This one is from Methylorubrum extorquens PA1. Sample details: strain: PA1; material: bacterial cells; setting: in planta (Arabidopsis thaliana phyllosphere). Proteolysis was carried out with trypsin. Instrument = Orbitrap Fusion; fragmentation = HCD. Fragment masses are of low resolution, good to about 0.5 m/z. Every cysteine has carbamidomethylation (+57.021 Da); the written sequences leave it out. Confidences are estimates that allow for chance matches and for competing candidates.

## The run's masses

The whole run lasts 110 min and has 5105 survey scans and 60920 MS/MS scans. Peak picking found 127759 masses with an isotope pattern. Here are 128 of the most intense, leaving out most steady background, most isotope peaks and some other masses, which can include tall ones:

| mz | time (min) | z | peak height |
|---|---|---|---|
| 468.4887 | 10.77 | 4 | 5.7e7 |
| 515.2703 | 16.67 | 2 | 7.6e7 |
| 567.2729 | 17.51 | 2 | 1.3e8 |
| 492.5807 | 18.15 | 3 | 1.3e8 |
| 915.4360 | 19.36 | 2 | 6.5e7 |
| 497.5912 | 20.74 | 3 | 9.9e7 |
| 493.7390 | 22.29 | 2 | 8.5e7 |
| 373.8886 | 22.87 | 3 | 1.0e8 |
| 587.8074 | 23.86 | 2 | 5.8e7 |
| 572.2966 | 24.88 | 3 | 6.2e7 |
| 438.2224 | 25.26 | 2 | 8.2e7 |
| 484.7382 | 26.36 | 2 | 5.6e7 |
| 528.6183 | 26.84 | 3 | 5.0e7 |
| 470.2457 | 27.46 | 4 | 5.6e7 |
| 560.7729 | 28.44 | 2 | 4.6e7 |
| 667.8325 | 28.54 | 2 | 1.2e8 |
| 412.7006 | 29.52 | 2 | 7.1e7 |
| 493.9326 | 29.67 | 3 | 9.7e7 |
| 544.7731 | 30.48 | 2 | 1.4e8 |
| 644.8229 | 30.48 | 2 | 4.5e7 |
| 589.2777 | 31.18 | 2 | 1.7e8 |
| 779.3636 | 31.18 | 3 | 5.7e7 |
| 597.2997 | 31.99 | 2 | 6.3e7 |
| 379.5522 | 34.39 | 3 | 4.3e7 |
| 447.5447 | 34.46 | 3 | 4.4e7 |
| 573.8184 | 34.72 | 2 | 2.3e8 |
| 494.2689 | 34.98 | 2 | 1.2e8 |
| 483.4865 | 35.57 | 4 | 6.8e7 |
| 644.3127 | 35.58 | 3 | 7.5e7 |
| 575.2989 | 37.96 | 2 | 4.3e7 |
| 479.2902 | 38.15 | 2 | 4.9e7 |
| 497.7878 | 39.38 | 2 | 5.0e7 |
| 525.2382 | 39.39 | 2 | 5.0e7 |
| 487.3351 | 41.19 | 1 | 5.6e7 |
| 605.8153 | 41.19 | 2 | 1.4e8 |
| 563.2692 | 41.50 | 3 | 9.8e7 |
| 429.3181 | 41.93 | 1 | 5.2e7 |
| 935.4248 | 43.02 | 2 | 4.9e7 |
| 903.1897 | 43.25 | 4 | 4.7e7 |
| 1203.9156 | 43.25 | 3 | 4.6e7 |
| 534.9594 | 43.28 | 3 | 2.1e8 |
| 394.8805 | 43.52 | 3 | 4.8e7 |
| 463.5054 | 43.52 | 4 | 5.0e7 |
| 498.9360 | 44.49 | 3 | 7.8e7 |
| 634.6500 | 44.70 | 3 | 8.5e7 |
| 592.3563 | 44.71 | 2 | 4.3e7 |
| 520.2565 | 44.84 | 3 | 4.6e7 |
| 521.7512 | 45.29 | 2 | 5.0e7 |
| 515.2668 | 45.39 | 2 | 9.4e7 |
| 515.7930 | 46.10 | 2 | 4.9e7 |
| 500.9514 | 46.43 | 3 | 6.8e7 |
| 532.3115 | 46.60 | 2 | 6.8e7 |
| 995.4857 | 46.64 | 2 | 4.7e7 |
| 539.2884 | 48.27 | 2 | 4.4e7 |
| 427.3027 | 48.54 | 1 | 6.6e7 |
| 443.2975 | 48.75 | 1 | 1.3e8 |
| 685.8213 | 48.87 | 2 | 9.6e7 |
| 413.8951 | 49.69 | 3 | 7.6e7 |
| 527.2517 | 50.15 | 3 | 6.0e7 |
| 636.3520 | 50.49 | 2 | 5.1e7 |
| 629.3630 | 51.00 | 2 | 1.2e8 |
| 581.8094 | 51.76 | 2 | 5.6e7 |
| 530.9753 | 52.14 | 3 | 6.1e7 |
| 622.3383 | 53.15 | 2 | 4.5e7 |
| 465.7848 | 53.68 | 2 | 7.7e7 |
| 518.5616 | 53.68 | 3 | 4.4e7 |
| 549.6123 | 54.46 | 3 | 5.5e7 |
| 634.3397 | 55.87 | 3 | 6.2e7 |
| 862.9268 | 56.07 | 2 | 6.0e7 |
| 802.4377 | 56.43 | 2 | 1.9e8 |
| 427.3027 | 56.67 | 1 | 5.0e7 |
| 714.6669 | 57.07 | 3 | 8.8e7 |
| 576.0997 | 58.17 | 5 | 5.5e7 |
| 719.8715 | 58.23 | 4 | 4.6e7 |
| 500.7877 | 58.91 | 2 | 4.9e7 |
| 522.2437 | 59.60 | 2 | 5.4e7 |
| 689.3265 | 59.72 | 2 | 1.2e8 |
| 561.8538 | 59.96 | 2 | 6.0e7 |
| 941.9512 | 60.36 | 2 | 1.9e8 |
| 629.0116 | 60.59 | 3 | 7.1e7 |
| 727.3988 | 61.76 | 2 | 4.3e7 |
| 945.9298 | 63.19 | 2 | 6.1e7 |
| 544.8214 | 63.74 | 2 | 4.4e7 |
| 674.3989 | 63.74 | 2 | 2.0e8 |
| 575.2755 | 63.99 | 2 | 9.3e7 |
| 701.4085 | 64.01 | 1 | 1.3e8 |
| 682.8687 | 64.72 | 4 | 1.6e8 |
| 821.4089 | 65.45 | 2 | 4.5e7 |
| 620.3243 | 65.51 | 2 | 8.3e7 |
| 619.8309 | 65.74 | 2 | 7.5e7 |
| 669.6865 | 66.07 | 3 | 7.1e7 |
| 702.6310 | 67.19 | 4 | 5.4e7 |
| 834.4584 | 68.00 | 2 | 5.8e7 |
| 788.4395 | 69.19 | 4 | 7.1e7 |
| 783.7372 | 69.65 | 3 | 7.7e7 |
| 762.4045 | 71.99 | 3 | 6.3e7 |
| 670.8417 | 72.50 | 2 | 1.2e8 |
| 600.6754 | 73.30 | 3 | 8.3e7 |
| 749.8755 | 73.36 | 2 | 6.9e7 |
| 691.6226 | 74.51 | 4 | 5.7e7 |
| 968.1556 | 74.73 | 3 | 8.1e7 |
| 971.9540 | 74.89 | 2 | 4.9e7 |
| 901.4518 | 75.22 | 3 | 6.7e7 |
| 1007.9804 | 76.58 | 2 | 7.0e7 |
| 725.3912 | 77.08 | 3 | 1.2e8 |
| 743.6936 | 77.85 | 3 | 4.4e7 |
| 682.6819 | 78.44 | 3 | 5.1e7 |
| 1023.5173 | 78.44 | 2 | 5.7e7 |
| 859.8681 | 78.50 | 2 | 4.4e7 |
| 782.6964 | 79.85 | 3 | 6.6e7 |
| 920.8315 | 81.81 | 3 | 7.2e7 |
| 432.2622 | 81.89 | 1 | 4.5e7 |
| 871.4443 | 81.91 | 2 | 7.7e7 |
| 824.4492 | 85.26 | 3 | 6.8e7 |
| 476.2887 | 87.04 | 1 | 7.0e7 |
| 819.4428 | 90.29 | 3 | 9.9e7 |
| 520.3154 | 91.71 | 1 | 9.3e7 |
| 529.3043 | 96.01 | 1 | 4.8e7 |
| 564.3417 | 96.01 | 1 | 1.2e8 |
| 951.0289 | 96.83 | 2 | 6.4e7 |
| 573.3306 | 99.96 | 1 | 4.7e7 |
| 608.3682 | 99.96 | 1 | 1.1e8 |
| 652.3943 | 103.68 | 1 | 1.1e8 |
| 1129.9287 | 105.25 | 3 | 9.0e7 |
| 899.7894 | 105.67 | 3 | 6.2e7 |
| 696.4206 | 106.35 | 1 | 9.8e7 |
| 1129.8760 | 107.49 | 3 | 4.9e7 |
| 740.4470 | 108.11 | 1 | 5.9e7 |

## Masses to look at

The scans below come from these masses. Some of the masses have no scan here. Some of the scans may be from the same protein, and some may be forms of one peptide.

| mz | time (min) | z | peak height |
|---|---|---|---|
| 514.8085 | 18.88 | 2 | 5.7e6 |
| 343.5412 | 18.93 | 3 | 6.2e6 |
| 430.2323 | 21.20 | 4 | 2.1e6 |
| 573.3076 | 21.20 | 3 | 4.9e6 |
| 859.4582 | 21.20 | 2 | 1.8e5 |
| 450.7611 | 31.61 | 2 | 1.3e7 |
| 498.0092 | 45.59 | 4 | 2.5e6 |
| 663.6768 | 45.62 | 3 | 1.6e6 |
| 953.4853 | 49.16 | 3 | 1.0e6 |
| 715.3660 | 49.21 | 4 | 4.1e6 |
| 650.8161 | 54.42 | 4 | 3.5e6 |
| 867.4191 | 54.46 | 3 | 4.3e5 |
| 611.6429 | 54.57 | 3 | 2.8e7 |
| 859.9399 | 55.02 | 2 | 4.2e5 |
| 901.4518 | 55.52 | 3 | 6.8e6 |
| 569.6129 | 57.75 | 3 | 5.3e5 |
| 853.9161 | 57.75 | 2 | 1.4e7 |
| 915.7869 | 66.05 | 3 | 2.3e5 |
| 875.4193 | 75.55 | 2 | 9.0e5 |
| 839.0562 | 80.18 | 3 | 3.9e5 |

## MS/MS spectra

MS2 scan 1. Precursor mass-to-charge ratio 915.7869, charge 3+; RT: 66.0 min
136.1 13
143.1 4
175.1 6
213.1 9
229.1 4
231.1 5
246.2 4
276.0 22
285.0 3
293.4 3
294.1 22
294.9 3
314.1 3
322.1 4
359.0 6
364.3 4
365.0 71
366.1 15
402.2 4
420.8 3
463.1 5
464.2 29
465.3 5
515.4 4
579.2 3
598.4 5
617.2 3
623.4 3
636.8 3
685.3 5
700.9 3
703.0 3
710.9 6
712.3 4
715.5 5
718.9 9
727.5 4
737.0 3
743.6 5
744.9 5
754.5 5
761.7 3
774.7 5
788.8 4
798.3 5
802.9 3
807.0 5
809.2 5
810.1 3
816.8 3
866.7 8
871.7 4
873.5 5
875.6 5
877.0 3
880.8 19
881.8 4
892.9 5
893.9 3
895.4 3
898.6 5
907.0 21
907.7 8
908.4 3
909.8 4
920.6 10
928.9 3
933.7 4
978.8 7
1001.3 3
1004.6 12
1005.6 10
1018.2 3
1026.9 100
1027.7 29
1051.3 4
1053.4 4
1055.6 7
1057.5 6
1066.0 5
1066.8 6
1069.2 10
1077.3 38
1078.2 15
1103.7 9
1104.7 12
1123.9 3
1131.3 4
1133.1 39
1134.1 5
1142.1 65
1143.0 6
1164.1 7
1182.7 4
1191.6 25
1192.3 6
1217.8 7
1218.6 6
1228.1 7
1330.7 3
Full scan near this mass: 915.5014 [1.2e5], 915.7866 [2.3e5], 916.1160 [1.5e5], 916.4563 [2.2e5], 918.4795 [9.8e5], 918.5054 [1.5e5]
Possible sequences: {"(+43.01)-SYAVETPVNEQVNLREENVQVER": "probable"}
Peak labels: [(136.1, "Imm-Y"), (175.1, "y1"), (276.0, "b2-18"), (294.1, "b2"), (365.0, "b3"), (366.1, "b3 isotope"), (464.2, "b4"), (465.3, "b4 isotope"), (807.0, "y13^2"), (873.5, "y7"), (1004.6, "b9"), (1026.9, "y17^2"), (1077.3, "y18^2"), (1142.1, "y19^2")]

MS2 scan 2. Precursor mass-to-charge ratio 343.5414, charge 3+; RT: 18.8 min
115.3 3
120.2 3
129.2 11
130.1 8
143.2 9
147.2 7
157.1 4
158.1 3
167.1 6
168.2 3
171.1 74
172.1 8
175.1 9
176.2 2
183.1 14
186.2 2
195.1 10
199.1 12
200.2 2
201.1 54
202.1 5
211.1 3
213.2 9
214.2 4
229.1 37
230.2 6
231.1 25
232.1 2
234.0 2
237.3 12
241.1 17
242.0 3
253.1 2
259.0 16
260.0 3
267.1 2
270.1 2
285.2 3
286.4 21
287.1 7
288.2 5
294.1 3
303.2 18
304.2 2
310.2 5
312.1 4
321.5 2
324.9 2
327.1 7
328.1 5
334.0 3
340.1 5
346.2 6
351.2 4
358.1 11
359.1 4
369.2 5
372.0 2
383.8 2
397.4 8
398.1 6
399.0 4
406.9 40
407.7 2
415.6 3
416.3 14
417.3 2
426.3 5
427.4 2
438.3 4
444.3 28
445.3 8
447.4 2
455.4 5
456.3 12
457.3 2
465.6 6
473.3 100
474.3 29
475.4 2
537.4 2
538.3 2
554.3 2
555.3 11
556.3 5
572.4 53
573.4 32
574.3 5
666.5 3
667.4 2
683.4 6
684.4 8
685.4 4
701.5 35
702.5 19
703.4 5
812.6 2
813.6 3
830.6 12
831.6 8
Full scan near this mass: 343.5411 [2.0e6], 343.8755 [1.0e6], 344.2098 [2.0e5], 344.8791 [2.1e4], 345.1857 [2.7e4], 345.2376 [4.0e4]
Possible sequences: {"VVEEVGIRK": "secure"}
Peak labels: [(129.2, "y1-18"), (147.2, "y1"), (171.1, "a2"), (199.1, "b2"), (229.1, "b4^2"), (237.3, "y4^2"), (285.2, "y2-18"), (303.2, "y2"), (310.2, "b3-18"), (406.9, "y7-18^2"), (456.3, "y4-17 or y8-18^2"), (473.3, "y4"), (474.3, "y4 isotope"), (572.4, "y5"), (684.4, "y6-17"), (685.4, "y6-17 isotope"), (701.5, "y6"), (702.5, "y6 isotope"), (830.6, "y7"), (831.6, "y7 isotope")]

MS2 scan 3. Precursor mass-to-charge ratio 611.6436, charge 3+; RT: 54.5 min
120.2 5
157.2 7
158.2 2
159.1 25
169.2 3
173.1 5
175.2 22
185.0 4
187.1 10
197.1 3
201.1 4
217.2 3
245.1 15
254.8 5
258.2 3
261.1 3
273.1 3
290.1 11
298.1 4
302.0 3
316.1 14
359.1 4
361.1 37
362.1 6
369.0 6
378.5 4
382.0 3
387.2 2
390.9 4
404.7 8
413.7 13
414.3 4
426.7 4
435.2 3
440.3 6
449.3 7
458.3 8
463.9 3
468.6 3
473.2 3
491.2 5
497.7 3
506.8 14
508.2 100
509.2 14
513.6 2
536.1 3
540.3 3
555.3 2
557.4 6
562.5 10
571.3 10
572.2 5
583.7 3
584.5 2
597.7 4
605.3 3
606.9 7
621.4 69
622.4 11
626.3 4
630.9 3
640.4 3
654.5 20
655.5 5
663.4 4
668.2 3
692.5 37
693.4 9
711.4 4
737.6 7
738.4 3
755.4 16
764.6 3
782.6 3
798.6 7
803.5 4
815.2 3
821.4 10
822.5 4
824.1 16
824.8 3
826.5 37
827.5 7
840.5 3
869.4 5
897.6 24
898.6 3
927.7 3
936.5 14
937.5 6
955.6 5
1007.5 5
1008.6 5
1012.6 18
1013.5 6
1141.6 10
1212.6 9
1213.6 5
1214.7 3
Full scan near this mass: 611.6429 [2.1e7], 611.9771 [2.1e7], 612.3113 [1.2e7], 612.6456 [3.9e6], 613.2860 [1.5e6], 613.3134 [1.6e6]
Possible sequences: {"SVDRPVTAADEALFADR": "secure"}
Peak labels: [(120.2, "Imm-F"), (157.2, "y1-18"), (159.1, "a2"), (169.2, "b2-18"), (175.2, "y1"), (187.1, "b2"), (290.1, "y2"), (361.1, "y3"), (362.1, "y3 isotope"), (404.7, "b8-18^2"), (413.7, "b8^2"), (449.3, "b9^2"), (458.3, "b4"), (506.8, "b10^2"), (508.2, "y4"), (509.2, "y4 isotope"), (555.3, "b5"), (562.5, "b11-18^2"), (571.3, "b11^2"), (606.9, "b12^2"), (621.4, "y5"), (622.4, "y5 isotope"), (654.5, "b6 or b13-18^2"), (663.4, "b13^2"), (692.5, "y6"), (693.4, "y6 isotope"), (755.4, "b7"), (803.5, "y7-18"), (821.4, "y7"), (822.5, "y7 isotope"), (824.1, "y15^2"), (826.5, "b8"), (827.5, "b8 isotope"), (897.6, "b9"), (898.6, "b9 isotope"), (936.5, "y8"), (937.5, "y8 isotope"), (1007.5, "y9"), (1012.6, "b10"), (1013.5, "b10 isotope"), (1141.6, "b11"), (1212.6, "b12"), (1213.6, "b12 isotope")]

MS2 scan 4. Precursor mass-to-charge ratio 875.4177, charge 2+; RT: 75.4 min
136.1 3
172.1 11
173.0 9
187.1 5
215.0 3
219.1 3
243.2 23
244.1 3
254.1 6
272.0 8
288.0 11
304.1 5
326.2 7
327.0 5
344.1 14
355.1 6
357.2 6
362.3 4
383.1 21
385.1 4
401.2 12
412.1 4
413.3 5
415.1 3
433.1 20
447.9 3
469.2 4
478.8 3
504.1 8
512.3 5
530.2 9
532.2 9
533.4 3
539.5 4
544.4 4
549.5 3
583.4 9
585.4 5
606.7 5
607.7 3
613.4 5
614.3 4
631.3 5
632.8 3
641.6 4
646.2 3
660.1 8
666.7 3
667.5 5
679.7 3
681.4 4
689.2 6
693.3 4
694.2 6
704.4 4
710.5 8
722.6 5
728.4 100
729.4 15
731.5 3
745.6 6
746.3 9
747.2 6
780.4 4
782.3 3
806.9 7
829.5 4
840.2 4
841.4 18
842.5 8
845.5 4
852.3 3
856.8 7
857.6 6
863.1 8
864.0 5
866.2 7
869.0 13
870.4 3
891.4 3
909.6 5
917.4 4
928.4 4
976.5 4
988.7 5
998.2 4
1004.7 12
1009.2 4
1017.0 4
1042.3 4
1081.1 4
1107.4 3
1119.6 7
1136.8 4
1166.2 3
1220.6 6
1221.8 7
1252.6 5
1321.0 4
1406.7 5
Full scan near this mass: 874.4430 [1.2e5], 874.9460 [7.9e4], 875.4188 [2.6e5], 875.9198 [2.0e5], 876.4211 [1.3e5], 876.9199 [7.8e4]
Possible sequences: {"(+43.01)-GAATGETDYIPVVEER": "probable"}
Peak labels: [(136.1, "Imm-Y"), (172.1, "b2"), (243.2, "b3"), (304.1, "y2"), (326.2, "b4-18"), (344.1, "b4"), (383.1, "b5-18"), (401.2, "b5"), (433.1, "y3"), (512.3, "b6-18"), (530.2, "b6"), (532.2, "y4"), (710.5, "y6-18"), (728.4, "y6"), (729.4, "y6 isotope"), (746.3, "b8"), (841.4, "y7"), (842.5, "y7 isotope"), (891.4, "b9-18"), (909.6, "b9"), (1004.7, "y8"), (1220.6, "y10"), (1406.7, "y12")]

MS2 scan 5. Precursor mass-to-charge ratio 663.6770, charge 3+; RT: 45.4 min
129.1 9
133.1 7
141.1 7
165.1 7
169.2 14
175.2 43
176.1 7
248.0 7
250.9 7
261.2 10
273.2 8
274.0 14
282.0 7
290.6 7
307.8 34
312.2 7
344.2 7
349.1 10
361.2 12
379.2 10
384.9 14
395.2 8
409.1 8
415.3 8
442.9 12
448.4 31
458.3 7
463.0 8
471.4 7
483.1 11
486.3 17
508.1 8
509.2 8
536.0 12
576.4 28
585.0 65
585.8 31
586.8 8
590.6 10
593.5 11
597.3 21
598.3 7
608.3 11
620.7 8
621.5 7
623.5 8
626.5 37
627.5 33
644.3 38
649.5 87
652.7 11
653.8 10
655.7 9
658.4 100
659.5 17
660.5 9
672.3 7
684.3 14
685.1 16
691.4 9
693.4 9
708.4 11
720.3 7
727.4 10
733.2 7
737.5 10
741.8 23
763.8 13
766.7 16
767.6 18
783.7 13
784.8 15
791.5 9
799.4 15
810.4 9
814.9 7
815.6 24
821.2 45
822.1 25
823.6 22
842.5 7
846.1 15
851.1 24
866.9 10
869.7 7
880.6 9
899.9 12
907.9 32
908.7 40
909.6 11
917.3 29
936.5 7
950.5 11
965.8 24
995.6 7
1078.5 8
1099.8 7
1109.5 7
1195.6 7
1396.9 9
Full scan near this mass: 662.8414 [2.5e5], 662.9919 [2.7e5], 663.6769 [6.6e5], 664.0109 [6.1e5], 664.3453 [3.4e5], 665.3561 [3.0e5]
Against scan 3, the neutral mass is about 156.10 Da heavier. Recurring here: scan 3's y1, y3, y4, y7 and y8. Moved by the same mass, divided by the ion's charge: that scan's b10^2 to 585.0 (b11^2 here), b11^2 to 649.5 (b12^2 here), b12^2 to 685.1 (b13^2 here), b13^2 to 741.8 (b14^2 here).
Possible sequences: {"RSVDRPVTAADEALFADR": "secure"}
Peak labels: [(129.1, "a1"), (175.2, "y1"), (273.2, "y2-17"), (307.8, "b5^2"), (344.2, "y3-17"), (361.2, "y3"), (458.3, "b4"), (508.1, "y4"), (585.0, "b11^2"), (590.6, "y11^2"), (597.3, "b5-17"), (598.3, "b5-17 isotope"), (649.5, "b12^2"), (685.1, "b13^2"), (693.4, "b6-18"), (741.8, "b14^2"), (766.7, "y14^2"), (810.4, "b7"), (821.2, "y7"), (822.1, "y7 isotope"), (907.9, "b17^2"), (917.3, "y17^2"), (936.5, "y8"), (1078.5, "y10")]

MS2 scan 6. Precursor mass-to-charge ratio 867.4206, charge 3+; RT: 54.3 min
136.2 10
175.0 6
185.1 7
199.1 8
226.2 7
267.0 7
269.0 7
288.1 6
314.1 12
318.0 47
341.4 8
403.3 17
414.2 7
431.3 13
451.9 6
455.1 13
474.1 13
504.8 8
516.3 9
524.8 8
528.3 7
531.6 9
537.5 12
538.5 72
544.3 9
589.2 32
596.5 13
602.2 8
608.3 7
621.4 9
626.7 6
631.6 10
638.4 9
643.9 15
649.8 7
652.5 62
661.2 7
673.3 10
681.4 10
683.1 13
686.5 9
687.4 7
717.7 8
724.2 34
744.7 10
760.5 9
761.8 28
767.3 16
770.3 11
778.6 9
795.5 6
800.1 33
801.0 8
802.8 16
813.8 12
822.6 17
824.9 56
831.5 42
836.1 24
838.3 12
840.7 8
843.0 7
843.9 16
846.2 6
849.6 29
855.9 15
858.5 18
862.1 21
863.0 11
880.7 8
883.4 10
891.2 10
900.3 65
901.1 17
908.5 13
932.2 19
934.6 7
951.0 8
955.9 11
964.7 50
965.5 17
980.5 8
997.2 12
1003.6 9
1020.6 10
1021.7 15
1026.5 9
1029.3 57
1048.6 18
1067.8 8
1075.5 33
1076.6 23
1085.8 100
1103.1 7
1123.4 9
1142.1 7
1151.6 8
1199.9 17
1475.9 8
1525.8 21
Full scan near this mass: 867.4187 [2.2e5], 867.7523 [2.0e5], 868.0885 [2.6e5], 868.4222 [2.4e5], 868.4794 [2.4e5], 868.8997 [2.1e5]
Possible sequences: {"AMDILEEHGSVDLDEREATWRK": "secure"}
Peak labels: [(175.0, "a2"), (185.1, "b2-18"), (318.0, "b3"), (431.3, "b4"), (538.5, "y8^2"), (544.3, "b5"), (652.5, "y10^2"), (661.2, "y5"), (673.3, "b6"), (686.5, "y17^3"), (724.2, "y18^3"), (761.8, "y19^3"), (800.1, "y20^3"), (802.8, "y13^2"), (822.6, "y14-18^2"), (831.5, "y14^2"), (843.9, "y21^3"), (900.3, "y15^2"), (964.7, "y16^2"), (1029.3, "y17^2"), (1075.5, "y8"), (1076.6, "y8 isotope"), (1085.8, "y18^2"), (1142.1, "y19^2"), (1199.9, "y20^2"), (1525.8, "b14")]

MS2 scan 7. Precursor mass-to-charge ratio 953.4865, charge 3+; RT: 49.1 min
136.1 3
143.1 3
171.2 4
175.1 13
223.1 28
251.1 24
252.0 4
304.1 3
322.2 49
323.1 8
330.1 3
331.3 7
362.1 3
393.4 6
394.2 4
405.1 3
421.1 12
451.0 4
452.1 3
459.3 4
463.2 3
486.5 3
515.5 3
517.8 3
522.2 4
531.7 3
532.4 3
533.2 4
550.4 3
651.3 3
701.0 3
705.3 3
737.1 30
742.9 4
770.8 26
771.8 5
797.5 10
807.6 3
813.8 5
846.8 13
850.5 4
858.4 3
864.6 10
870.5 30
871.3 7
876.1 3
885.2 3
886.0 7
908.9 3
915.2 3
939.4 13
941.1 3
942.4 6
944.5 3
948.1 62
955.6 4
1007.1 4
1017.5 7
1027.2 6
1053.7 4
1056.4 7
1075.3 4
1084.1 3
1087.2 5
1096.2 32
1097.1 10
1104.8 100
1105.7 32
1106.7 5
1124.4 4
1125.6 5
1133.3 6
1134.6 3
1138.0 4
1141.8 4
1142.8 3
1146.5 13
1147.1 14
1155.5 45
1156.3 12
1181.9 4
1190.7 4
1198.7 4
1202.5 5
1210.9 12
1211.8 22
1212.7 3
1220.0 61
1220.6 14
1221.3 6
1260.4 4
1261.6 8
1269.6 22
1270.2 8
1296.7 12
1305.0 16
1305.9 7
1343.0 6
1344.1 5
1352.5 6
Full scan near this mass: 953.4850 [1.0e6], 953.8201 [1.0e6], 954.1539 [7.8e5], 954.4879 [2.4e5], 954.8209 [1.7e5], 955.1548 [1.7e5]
Possible sequences: {"SYAVETPVNEQVNLREENVQVERR": "secure"}
Peak labels: [(136.1, "Imm-Y"), (175.1, "y1"), (223.1, "a2"), (251.1, "b2"), (304.1, "b3-18"), (322.2, "b3"), (331.3, "y2"), (421.1, "b4"), (550.4, "b5"), (651.3, "b6"), (737.1, "y18^3"), (770.8, "y19^3"), (846.8, "y21^3"), (870.5, "y22^3"), (885.2, "y14^2"), (1104.8, "y18^2"), (1146.5, "y19-18^2 or y19-17^2"), (1155.5, "y19^2"), (1210.9, "y20-18^2"), (1220.0, "y20^2"), (1269.6, "y21^2"), (1296.7, "y10-18"), (1305.0, "y22^2")]

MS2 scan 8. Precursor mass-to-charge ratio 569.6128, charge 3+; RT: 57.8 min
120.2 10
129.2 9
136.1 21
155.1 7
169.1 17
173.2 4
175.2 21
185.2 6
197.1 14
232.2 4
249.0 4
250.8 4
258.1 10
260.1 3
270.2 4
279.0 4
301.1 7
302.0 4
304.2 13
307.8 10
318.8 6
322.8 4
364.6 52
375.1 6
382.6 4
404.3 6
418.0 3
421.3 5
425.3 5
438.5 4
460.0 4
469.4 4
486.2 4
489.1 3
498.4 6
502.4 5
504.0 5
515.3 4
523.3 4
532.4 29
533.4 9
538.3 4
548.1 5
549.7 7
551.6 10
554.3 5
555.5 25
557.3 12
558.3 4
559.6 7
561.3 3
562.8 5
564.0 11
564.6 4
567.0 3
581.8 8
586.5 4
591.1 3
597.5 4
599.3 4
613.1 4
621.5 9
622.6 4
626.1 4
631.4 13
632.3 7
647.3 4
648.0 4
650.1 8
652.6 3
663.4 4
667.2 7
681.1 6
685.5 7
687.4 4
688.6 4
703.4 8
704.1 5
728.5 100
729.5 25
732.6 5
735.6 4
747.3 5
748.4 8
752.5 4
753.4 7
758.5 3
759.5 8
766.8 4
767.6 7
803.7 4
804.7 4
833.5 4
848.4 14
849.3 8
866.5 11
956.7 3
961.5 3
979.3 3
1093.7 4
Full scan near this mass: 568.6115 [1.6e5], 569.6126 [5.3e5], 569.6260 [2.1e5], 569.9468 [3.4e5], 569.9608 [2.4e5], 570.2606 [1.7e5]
Against scan 4, this peptide measures about 43.00 Da lighter. Shared peaks include that scan's y2, y4 and y6. Shifted by that mass: scan 4's b2 to 129.2, b4 to 301.1, b8 to 703.4, b9 to 866.5.
Possible sequences: {"GAATGETDYIPVVEER": "secure"}
Peak labels: [(129.2, "b2"), (136.1, "Imm-Y"), (175.2, "y1"), (301.1, "b4"), (304.2, "y2"), (364.6, "y6^2"), (532.4, "y4"), (533.4, "y4 isotope"), (551.6, "y9-18^2"), (564.0, "parent-18^3"), (631.4, "y5"), (632.3, "y5 isotope"), (703.4, "b8"), (728.5, "y6"), (729.5, "y6 isotope"), (848.4, "b9-18"), (849.3, "b9-18 isotope"), (866.5, "b9")]

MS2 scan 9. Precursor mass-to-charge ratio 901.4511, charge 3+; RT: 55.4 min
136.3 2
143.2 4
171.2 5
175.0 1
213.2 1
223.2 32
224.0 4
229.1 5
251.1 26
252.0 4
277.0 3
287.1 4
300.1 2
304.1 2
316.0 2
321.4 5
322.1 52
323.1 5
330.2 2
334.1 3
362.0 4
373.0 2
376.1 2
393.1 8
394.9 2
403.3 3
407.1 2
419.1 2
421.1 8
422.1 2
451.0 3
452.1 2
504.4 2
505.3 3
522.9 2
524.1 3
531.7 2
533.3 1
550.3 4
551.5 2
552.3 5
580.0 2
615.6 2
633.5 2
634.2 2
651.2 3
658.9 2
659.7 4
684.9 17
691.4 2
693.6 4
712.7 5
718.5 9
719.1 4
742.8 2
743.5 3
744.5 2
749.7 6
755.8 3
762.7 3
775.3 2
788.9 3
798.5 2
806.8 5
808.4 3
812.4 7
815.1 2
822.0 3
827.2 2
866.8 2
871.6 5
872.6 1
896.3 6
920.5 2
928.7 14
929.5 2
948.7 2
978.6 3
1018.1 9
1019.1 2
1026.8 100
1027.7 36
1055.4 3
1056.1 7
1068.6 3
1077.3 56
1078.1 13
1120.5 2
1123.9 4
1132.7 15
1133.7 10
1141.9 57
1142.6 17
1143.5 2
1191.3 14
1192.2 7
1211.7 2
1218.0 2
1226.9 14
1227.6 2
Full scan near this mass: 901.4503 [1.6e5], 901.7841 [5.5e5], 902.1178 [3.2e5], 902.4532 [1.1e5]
Relative to scan 1, the neutral mass is about 43.01 Da lighter. Recurring here: that scan's y17^2, y18^2 and y19^2. Moved by the same mass: scan 1's b2 to 251.1, b3 to 322.1, b4 to 421.1.
Possible sequences: {"SYAVETPVNEQVNLREENVQVER": "secure"}
Peak labels: [(223.2, "a2"), (251.1, "b2"), (287.1, "y2-17"), (322.1, "b3"), (421.1, "b4"), (422.1, "b4 isotope"), (550.3, "b5"), (551.5, "b5 isotope"), (651.2, "b6"), (684.9, "y17^3 or y11-17^2"), (718.5, "y18^3"), (742.8, "y12^2"), (871.6, "y14^2"), (928.7, "y15^2"), (1026.8, "y17^2"), (1077.3, "y18^2"), (1132.7, "y19-18^2"), (1141.9, "y19^2"), (1191.3, "y20^2 or b21-18^2"), (1226.9, "y21^2")]

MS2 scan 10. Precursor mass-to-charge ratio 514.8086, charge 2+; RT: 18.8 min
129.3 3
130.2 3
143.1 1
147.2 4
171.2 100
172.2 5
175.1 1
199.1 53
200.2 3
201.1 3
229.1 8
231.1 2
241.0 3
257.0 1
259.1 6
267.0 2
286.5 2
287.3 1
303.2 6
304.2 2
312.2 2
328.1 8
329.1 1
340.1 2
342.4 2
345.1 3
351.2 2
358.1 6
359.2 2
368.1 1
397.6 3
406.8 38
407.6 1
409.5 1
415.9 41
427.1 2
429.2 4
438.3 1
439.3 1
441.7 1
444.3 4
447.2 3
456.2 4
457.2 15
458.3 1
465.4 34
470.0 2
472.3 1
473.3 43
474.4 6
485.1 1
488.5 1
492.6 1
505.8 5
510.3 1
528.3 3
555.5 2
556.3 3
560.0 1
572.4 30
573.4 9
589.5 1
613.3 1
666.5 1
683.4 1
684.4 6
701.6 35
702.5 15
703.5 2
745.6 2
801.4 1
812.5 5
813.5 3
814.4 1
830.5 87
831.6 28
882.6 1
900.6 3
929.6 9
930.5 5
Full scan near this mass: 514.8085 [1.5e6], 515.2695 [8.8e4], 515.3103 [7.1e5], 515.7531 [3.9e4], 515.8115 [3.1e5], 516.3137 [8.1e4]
Same neutral mass as scan 2, in a different charge state and at about the same time. The peaks in common include scan 2's b2, y1, y2, y4, y5, y6 and y7.
Possible sequences: {"VVEEVGIRK": "secure"}
Peak labels: [(147.2, "y1"), (171.2, "a2"), (199.1, "b2"), (303.2, "y2"), (328.1, "b3"), (406.8, "y7-18^2"), (415.9, "y7^2"), (429.2, "a4"), (457.2, "b4"), (458.3, "b4 isotope"), (465.4, "y8^2"), (473.3, "y4"), (474.4, "y4 isotope"), (505.8, "parent-18^2"), (528.3, "a5"), (555.5, "y5-17"), (556.3, "b5"), (572.4, "y5"), (573.4, "y5 isotope"), (684.4, "y6-17"), (701.6, "y6"), (702.5, "y6 isotope"), (812.5, "y7-18"), (830.5, "y7"), (831.6, "y7 isotope"), (929.6, "y8"), (930.5, "y8 isotope")]

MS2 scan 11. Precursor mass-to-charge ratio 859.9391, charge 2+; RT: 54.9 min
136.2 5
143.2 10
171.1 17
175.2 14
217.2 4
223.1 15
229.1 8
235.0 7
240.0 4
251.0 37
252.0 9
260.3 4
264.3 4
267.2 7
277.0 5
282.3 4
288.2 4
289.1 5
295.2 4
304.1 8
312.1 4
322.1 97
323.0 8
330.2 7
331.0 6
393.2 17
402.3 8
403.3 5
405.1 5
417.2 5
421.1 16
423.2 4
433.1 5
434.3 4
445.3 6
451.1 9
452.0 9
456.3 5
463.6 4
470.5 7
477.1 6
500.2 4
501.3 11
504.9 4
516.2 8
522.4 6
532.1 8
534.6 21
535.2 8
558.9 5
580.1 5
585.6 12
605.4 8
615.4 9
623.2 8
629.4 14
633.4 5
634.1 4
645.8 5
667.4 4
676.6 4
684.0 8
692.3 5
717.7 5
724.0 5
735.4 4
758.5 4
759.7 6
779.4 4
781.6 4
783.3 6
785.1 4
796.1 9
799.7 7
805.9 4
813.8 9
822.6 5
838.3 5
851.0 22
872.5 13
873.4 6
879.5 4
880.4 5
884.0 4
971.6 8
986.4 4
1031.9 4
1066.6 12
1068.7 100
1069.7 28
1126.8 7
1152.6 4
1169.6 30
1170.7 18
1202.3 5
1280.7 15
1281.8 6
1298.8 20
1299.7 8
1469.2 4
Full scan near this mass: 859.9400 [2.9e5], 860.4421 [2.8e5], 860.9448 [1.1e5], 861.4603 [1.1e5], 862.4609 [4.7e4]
Against scan 9, this peptide measures about 983.47 Da lighter. The peaks in common include scan 9's b2, b3 and b4. Shifted by that mass, divided by the ion's charge: scan 9's y18^2 to 585.6 (y10^2 here).
Possible sequences: {"SYAVETPVNEQVNLR": "secure"}
Peak labels: [(136.2, "Imm-Y"), (175.2, "y1"), (223.1, "a2"), (251.0, "b2"), (288.2, "y2"), (304.1, "b3-18"), (322.1, "b3"), (393.2, "a4"), (402.3, "y3"), (421.1, "b4"), (501.3, "y4"), (532.1, "b5-18"), (585.6, "y10^2"), (629.4, "y5"), (633.4, "b6-18"), (758.5, "y6"), (851.0, "parent-18^2"), (872.5, "y7"), (873.4, "y7 isotope"), (971.6, "y8"), (1068.7, "y9"), (1069.7, "y9 isotope"), (1152.6, "y10-17"), (1169.6, "y10"), (1170.7, "y10 isotope"), (1280.7, "y11-18"), (1281.8, "y11-18 isotope"), (1298.8, "y11")]

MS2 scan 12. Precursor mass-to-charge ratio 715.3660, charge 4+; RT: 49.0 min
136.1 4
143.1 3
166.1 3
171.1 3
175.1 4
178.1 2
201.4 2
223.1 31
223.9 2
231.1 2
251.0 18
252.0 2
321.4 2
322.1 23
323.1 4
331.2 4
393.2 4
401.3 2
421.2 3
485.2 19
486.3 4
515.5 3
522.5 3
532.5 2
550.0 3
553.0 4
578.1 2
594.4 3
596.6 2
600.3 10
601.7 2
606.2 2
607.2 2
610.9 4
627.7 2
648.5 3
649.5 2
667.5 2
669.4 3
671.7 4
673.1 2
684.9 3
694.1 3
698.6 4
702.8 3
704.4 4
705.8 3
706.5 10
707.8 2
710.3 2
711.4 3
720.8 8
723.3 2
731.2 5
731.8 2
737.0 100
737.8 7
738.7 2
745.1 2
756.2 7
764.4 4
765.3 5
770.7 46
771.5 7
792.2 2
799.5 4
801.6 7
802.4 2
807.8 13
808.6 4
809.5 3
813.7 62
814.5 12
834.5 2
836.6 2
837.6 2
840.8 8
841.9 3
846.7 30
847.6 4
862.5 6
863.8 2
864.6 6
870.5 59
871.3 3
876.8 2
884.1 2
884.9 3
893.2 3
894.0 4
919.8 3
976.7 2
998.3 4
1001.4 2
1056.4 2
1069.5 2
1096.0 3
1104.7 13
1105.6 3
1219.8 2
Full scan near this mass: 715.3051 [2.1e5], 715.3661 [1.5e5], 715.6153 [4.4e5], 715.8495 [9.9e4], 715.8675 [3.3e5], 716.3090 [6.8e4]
Same neutral mass as scan 7, at another charge and at about the same time. The peaks in common include that scan's y1, y2, y18^2, y18^3, y19^3, y20^2, y21^3 and y22^3.
Possible sequences: {"SYAVETPVNEQVNLREENVQVERR": "secure"}
Peak labels: [(136.1, "Imm-Y"), (175.1, "y1"), (223.1, "a2"), (251.0, "b2"), (322.1, "b3"), (331.2, "y2"), (421.2, "b4"), (669.4, "y5-18"), (737.0, "y18^3"), (770.7, "y19^3"), (807.8, "y20-18^3 or y20-17^3"), (813.7, "y20^3"), (846.7, "y21^3"), (870.5, "y22^3"), (1104.7, "y18^2"), (1219.8, "y20^2")]

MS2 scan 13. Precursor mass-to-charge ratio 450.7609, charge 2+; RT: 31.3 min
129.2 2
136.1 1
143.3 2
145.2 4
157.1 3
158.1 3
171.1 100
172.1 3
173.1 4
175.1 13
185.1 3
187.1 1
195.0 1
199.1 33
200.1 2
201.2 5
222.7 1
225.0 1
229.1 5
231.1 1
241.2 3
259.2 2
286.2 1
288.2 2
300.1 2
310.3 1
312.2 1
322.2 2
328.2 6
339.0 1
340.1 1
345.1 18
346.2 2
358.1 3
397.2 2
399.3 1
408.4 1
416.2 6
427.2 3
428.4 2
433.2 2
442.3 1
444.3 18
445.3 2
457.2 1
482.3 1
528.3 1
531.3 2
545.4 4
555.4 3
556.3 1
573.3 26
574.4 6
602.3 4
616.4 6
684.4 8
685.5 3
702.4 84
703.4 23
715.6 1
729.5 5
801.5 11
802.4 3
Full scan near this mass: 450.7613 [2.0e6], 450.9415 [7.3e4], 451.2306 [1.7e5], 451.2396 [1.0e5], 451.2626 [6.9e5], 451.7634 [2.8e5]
Relative to scan 2, the neutral mass is about 128.10 Da lighter. Recurring here: scan 2's b2. Shifted by that mass: that scan's y2 to 175.1 (y1 here), y4 to 345.1 (y3 here), y5 to 444.3 (y4 here), y6 to 573.3 (y5 here), y7 to 702.4 (y6 here).
Possible sequences: {"VVEEVGIR": "secure"}
Peak labels: [(157.1, "y1-18"), (171.1, "a2"), (175.1, "y1"), (199.1, "b2"), (345.1, "y3"), (427.2, "y4-17"), (444.3, "y4"), (445.3, "y4 isotope"), (555.4, "y5-18"), (573.3, "y5"), (574.4, "y5 isotope"), (684.4, "y6-18"), (685.5, "y6-18 isotope"), (702.4, "y6"), (703.4, "y6 isotope"), (801.5, "y7"), (802.4, "y7 isotope")]

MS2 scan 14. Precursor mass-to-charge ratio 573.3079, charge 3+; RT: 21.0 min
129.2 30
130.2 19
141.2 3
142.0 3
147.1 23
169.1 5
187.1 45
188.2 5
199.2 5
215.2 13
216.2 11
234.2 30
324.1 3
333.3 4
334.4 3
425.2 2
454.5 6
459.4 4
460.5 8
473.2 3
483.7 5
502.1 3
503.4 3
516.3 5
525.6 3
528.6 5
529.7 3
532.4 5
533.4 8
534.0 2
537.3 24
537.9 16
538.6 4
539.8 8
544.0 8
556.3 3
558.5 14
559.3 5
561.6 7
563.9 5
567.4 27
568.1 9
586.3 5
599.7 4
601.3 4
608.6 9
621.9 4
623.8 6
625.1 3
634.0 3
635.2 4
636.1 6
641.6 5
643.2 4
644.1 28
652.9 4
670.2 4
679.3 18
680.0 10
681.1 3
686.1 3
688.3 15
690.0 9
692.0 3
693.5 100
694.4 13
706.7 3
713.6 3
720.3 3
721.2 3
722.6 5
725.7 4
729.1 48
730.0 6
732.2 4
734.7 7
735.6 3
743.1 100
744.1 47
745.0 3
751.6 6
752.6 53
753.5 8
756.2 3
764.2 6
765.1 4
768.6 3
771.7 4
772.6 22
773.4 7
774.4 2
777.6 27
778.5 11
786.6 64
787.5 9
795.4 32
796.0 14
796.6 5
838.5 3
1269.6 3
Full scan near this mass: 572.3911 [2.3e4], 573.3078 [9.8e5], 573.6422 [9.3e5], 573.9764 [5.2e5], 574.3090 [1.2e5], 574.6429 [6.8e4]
Possible sequences: {"TIEATERREEAVVSK": "secure"}
Peak labels: [(129.2, "y1-18"), (147.1, "y1"), (187.1, "a2"), (215.2, "b2"), (234.2, "y2"), (333.3, "y3"), (503.4, "y5"), (516.3, "b5"), (537.3, "y9^2"), (539.8, "y14^3"), (544.0, "b9^2"), (567.4, "parent-18^3"), (608.6, "b10^2"), (688.3, "y12^2"), (693.5, "b12^2"), (743.1, "b13^2"), (752.6, "y13^2"), (777.6, "b14-18^2"), (786.6, "b14^2")]

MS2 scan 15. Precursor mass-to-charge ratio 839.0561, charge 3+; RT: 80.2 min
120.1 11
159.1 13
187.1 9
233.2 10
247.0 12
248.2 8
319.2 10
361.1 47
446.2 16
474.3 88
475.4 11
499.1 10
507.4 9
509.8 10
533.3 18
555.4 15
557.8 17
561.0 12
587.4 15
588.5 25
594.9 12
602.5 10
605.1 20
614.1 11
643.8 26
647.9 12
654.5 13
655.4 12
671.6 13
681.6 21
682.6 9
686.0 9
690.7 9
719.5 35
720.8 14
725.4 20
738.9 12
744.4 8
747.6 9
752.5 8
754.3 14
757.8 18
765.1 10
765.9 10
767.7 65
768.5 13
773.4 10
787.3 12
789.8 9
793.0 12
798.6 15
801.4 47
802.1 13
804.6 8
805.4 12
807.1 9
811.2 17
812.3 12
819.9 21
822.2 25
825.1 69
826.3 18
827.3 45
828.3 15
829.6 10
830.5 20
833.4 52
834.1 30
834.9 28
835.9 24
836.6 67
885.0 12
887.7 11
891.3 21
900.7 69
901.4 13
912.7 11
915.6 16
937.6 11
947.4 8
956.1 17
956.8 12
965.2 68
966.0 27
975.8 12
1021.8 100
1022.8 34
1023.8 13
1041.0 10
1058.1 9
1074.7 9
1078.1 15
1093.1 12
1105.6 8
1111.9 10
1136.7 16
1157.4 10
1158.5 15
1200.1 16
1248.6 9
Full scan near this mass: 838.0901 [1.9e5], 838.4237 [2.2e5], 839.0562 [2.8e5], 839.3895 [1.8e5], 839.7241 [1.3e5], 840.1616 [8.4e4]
Possible sequences: {"(+43.01)-AMDILEEHGSVDLDEREATWR": "probable"}
Peak labels: [(159.1, "Imm-W"), (361.1, "y2 or b3"), (474.3, "b4 or y7^2"), (533.3, "y4"), (587.4, "b5"), (719.5, "y18^3 or b19^3"), (738.9, "y12^2"), (767.7, "y13^2"), (801.4, "y20^3 or y6-17"), (833.4, "parent-18^3"), (900.7, "y15^2"), (947.4, "y7"), (965.2, "y16^2"), (1021.8, "y17^2"), (1078.1, "b19^2 or y18^2")]

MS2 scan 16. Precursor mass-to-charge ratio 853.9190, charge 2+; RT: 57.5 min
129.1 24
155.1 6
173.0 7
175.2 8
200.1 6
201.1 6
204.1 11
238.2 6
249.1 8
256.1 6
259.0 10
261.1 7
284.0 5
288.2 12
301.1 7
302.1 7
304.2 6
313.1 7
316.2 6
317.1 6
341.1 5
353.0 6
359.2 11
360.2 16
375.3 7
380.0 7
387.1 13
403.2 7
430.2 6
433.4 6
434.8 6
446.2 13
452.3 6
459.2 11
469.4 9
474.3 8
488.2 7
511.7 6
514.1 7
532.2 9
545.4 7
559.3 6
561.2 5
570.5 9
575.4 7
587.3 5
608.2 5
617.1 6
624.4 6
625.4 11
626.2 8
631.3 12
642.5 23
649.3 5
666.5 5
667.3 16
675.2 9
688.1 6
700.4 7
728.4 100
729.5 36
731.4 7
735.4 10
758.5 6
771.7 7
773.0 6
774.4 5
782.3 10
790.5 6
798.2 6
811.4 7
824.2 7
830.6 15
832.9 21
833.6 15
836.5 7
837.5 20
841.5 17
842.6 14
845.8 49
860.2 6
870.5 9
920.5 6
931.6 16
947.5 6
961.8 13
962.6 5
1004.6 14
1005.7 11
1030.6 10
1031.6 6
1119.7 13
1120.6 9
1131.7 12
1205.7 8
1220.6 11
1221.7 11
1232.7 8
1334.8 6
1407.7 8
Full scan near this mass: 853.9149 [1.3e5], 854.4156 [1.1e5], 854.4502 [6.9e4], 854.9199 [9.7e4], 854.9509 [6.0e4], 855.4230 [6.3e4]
The same neutral mass as scan 8, in a different charge state and at about the same time. The peaks in common include scan 8's b2, b4, y1, y2, y4, y5 and y6.
Possible sequences: {"GAATGETDYIPVVEER": "secure"}
Peak labels: [(129.1, "b2"), (175.2, "y1"), (200.1, "b3"), (301.1, "b4"), (304.2, "y2"), (459.2, "a6"), (532.2, "y4"), (631.3, "y5"), (728.4, "y6"), (729.5, "y6 isotope"), (841.5, "y7"), (845.8, "parent-17^2"), (1004.6, "y8"), (1005.7, "y8 isotope"), (1119.7, "y9"), (1120.6, "y9 isotope"), (1220.6, "y10")]

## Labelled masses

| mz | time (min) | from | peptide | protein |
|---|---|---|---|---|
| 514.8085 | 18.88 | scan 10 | VVEEVGIRK | DUF2382 domain-containing protein (A0A1S1P4M4) |
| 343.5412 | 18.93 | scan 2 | VVEEVGIRK | DUF2382 domain-containing protein (A0A1S1P4M4) |
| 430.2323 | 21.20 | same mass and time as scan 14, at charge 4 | TIEATERREEAVVSK | DUF2382 domain-containing protein (A0A1S1P4M4) |
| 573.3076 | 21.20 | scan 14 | TIEATERREEAVVSK | DUF2382 domain-containing protein (A0A1S1P4M4) |
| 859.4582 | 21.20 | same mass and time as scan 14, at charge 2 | TIEATERREEAVVSK | DUF2382 domain-containing protein (A0A1S1P4M4) |
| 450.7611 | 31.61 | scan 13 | VVEEVGIR | DUF2382 domain-containing protein (A0A1S1P4M4) |
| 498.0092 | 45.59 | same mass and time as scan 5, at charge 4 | RSVDRPVTAADEALFADR | DUF2382 domain-containing protein (A0A1S1P4M4) |
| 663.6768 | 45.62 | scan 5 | RSVDRPVTAADEALFADR | DUF2382 domain-containing protein (A0A1S1P4M4) |
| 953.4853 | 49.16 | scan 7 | SYAVETPVNEQVNLREENVQVERR | DUF2382 domain-containing protein (A0A1S1P4M4) |
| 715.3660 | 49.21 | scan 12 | SYAVETPVNEQVNLREENVQVERR | DUF2382 domain-containing protein (A0A1S1P4M4) |
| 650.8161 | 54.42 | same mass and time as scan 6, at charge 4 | AMDILEEHGSVDLDEREATWRK | DUF2382 domain-containing protein (A0A1S1P4M4) |
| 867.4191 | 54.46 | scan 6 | AMDILEEHGSVDLDEREATWRK | DUF2382 domain-containing protein (A0A1S1P4M4) |
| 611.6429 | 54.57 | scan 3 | SVDRPVTAADEALFADR | DUF2382 domain-containing protein (A0A1S1P4M4) |
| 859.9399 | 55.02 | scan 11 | SYAVETPVNEQVNLR | DUF2382 domain-containing protein (A0A1S1P4M4) |
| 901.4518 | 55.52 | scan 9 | SYAVETPVNEQVNLREENVQVER | DUF2382 domain-containing protein (A0A1S1P4M4) |
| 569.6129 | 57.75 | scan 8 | GAATGETDYIPVVEER | DUF2382 domain-containing protein (A0A1S1P4M4) |
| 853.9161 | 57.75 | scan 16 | GAATGETDYIPVVEER | DUF2382 domain-containing protein (A0A1S1P4M4) |
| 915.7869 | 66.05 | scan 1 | (+43.01)-SYAVETPVNEQVNLREENVQVER | DUF2382 domain-containing protein (A0A1S1P4M4) |
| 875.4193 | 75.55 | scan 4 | (+43.01)-GAATGETDYIPVVEER | DUF2382 domain-containing protein (A0A1S1P4M4) |
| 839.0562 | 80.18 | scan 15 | (+43.01)-AMDILEEHGSVDLDEREATWR | DUF2382 domain-containing protein (A0A1S1P4M4) |

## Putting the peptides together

- Scans 1, 2, 3, 4, 5, 6, 7, 8, 9, 10, 11, 12, 13, 14, 15 and 16: 11 peptides of DUF2382 domain-containing protein (BK022_02680, A0A1S1P4M4, Methylorubrum extorquens). These scans cover residues 98-119, 157-172, 189-244 and 248-256 of its 294 residues.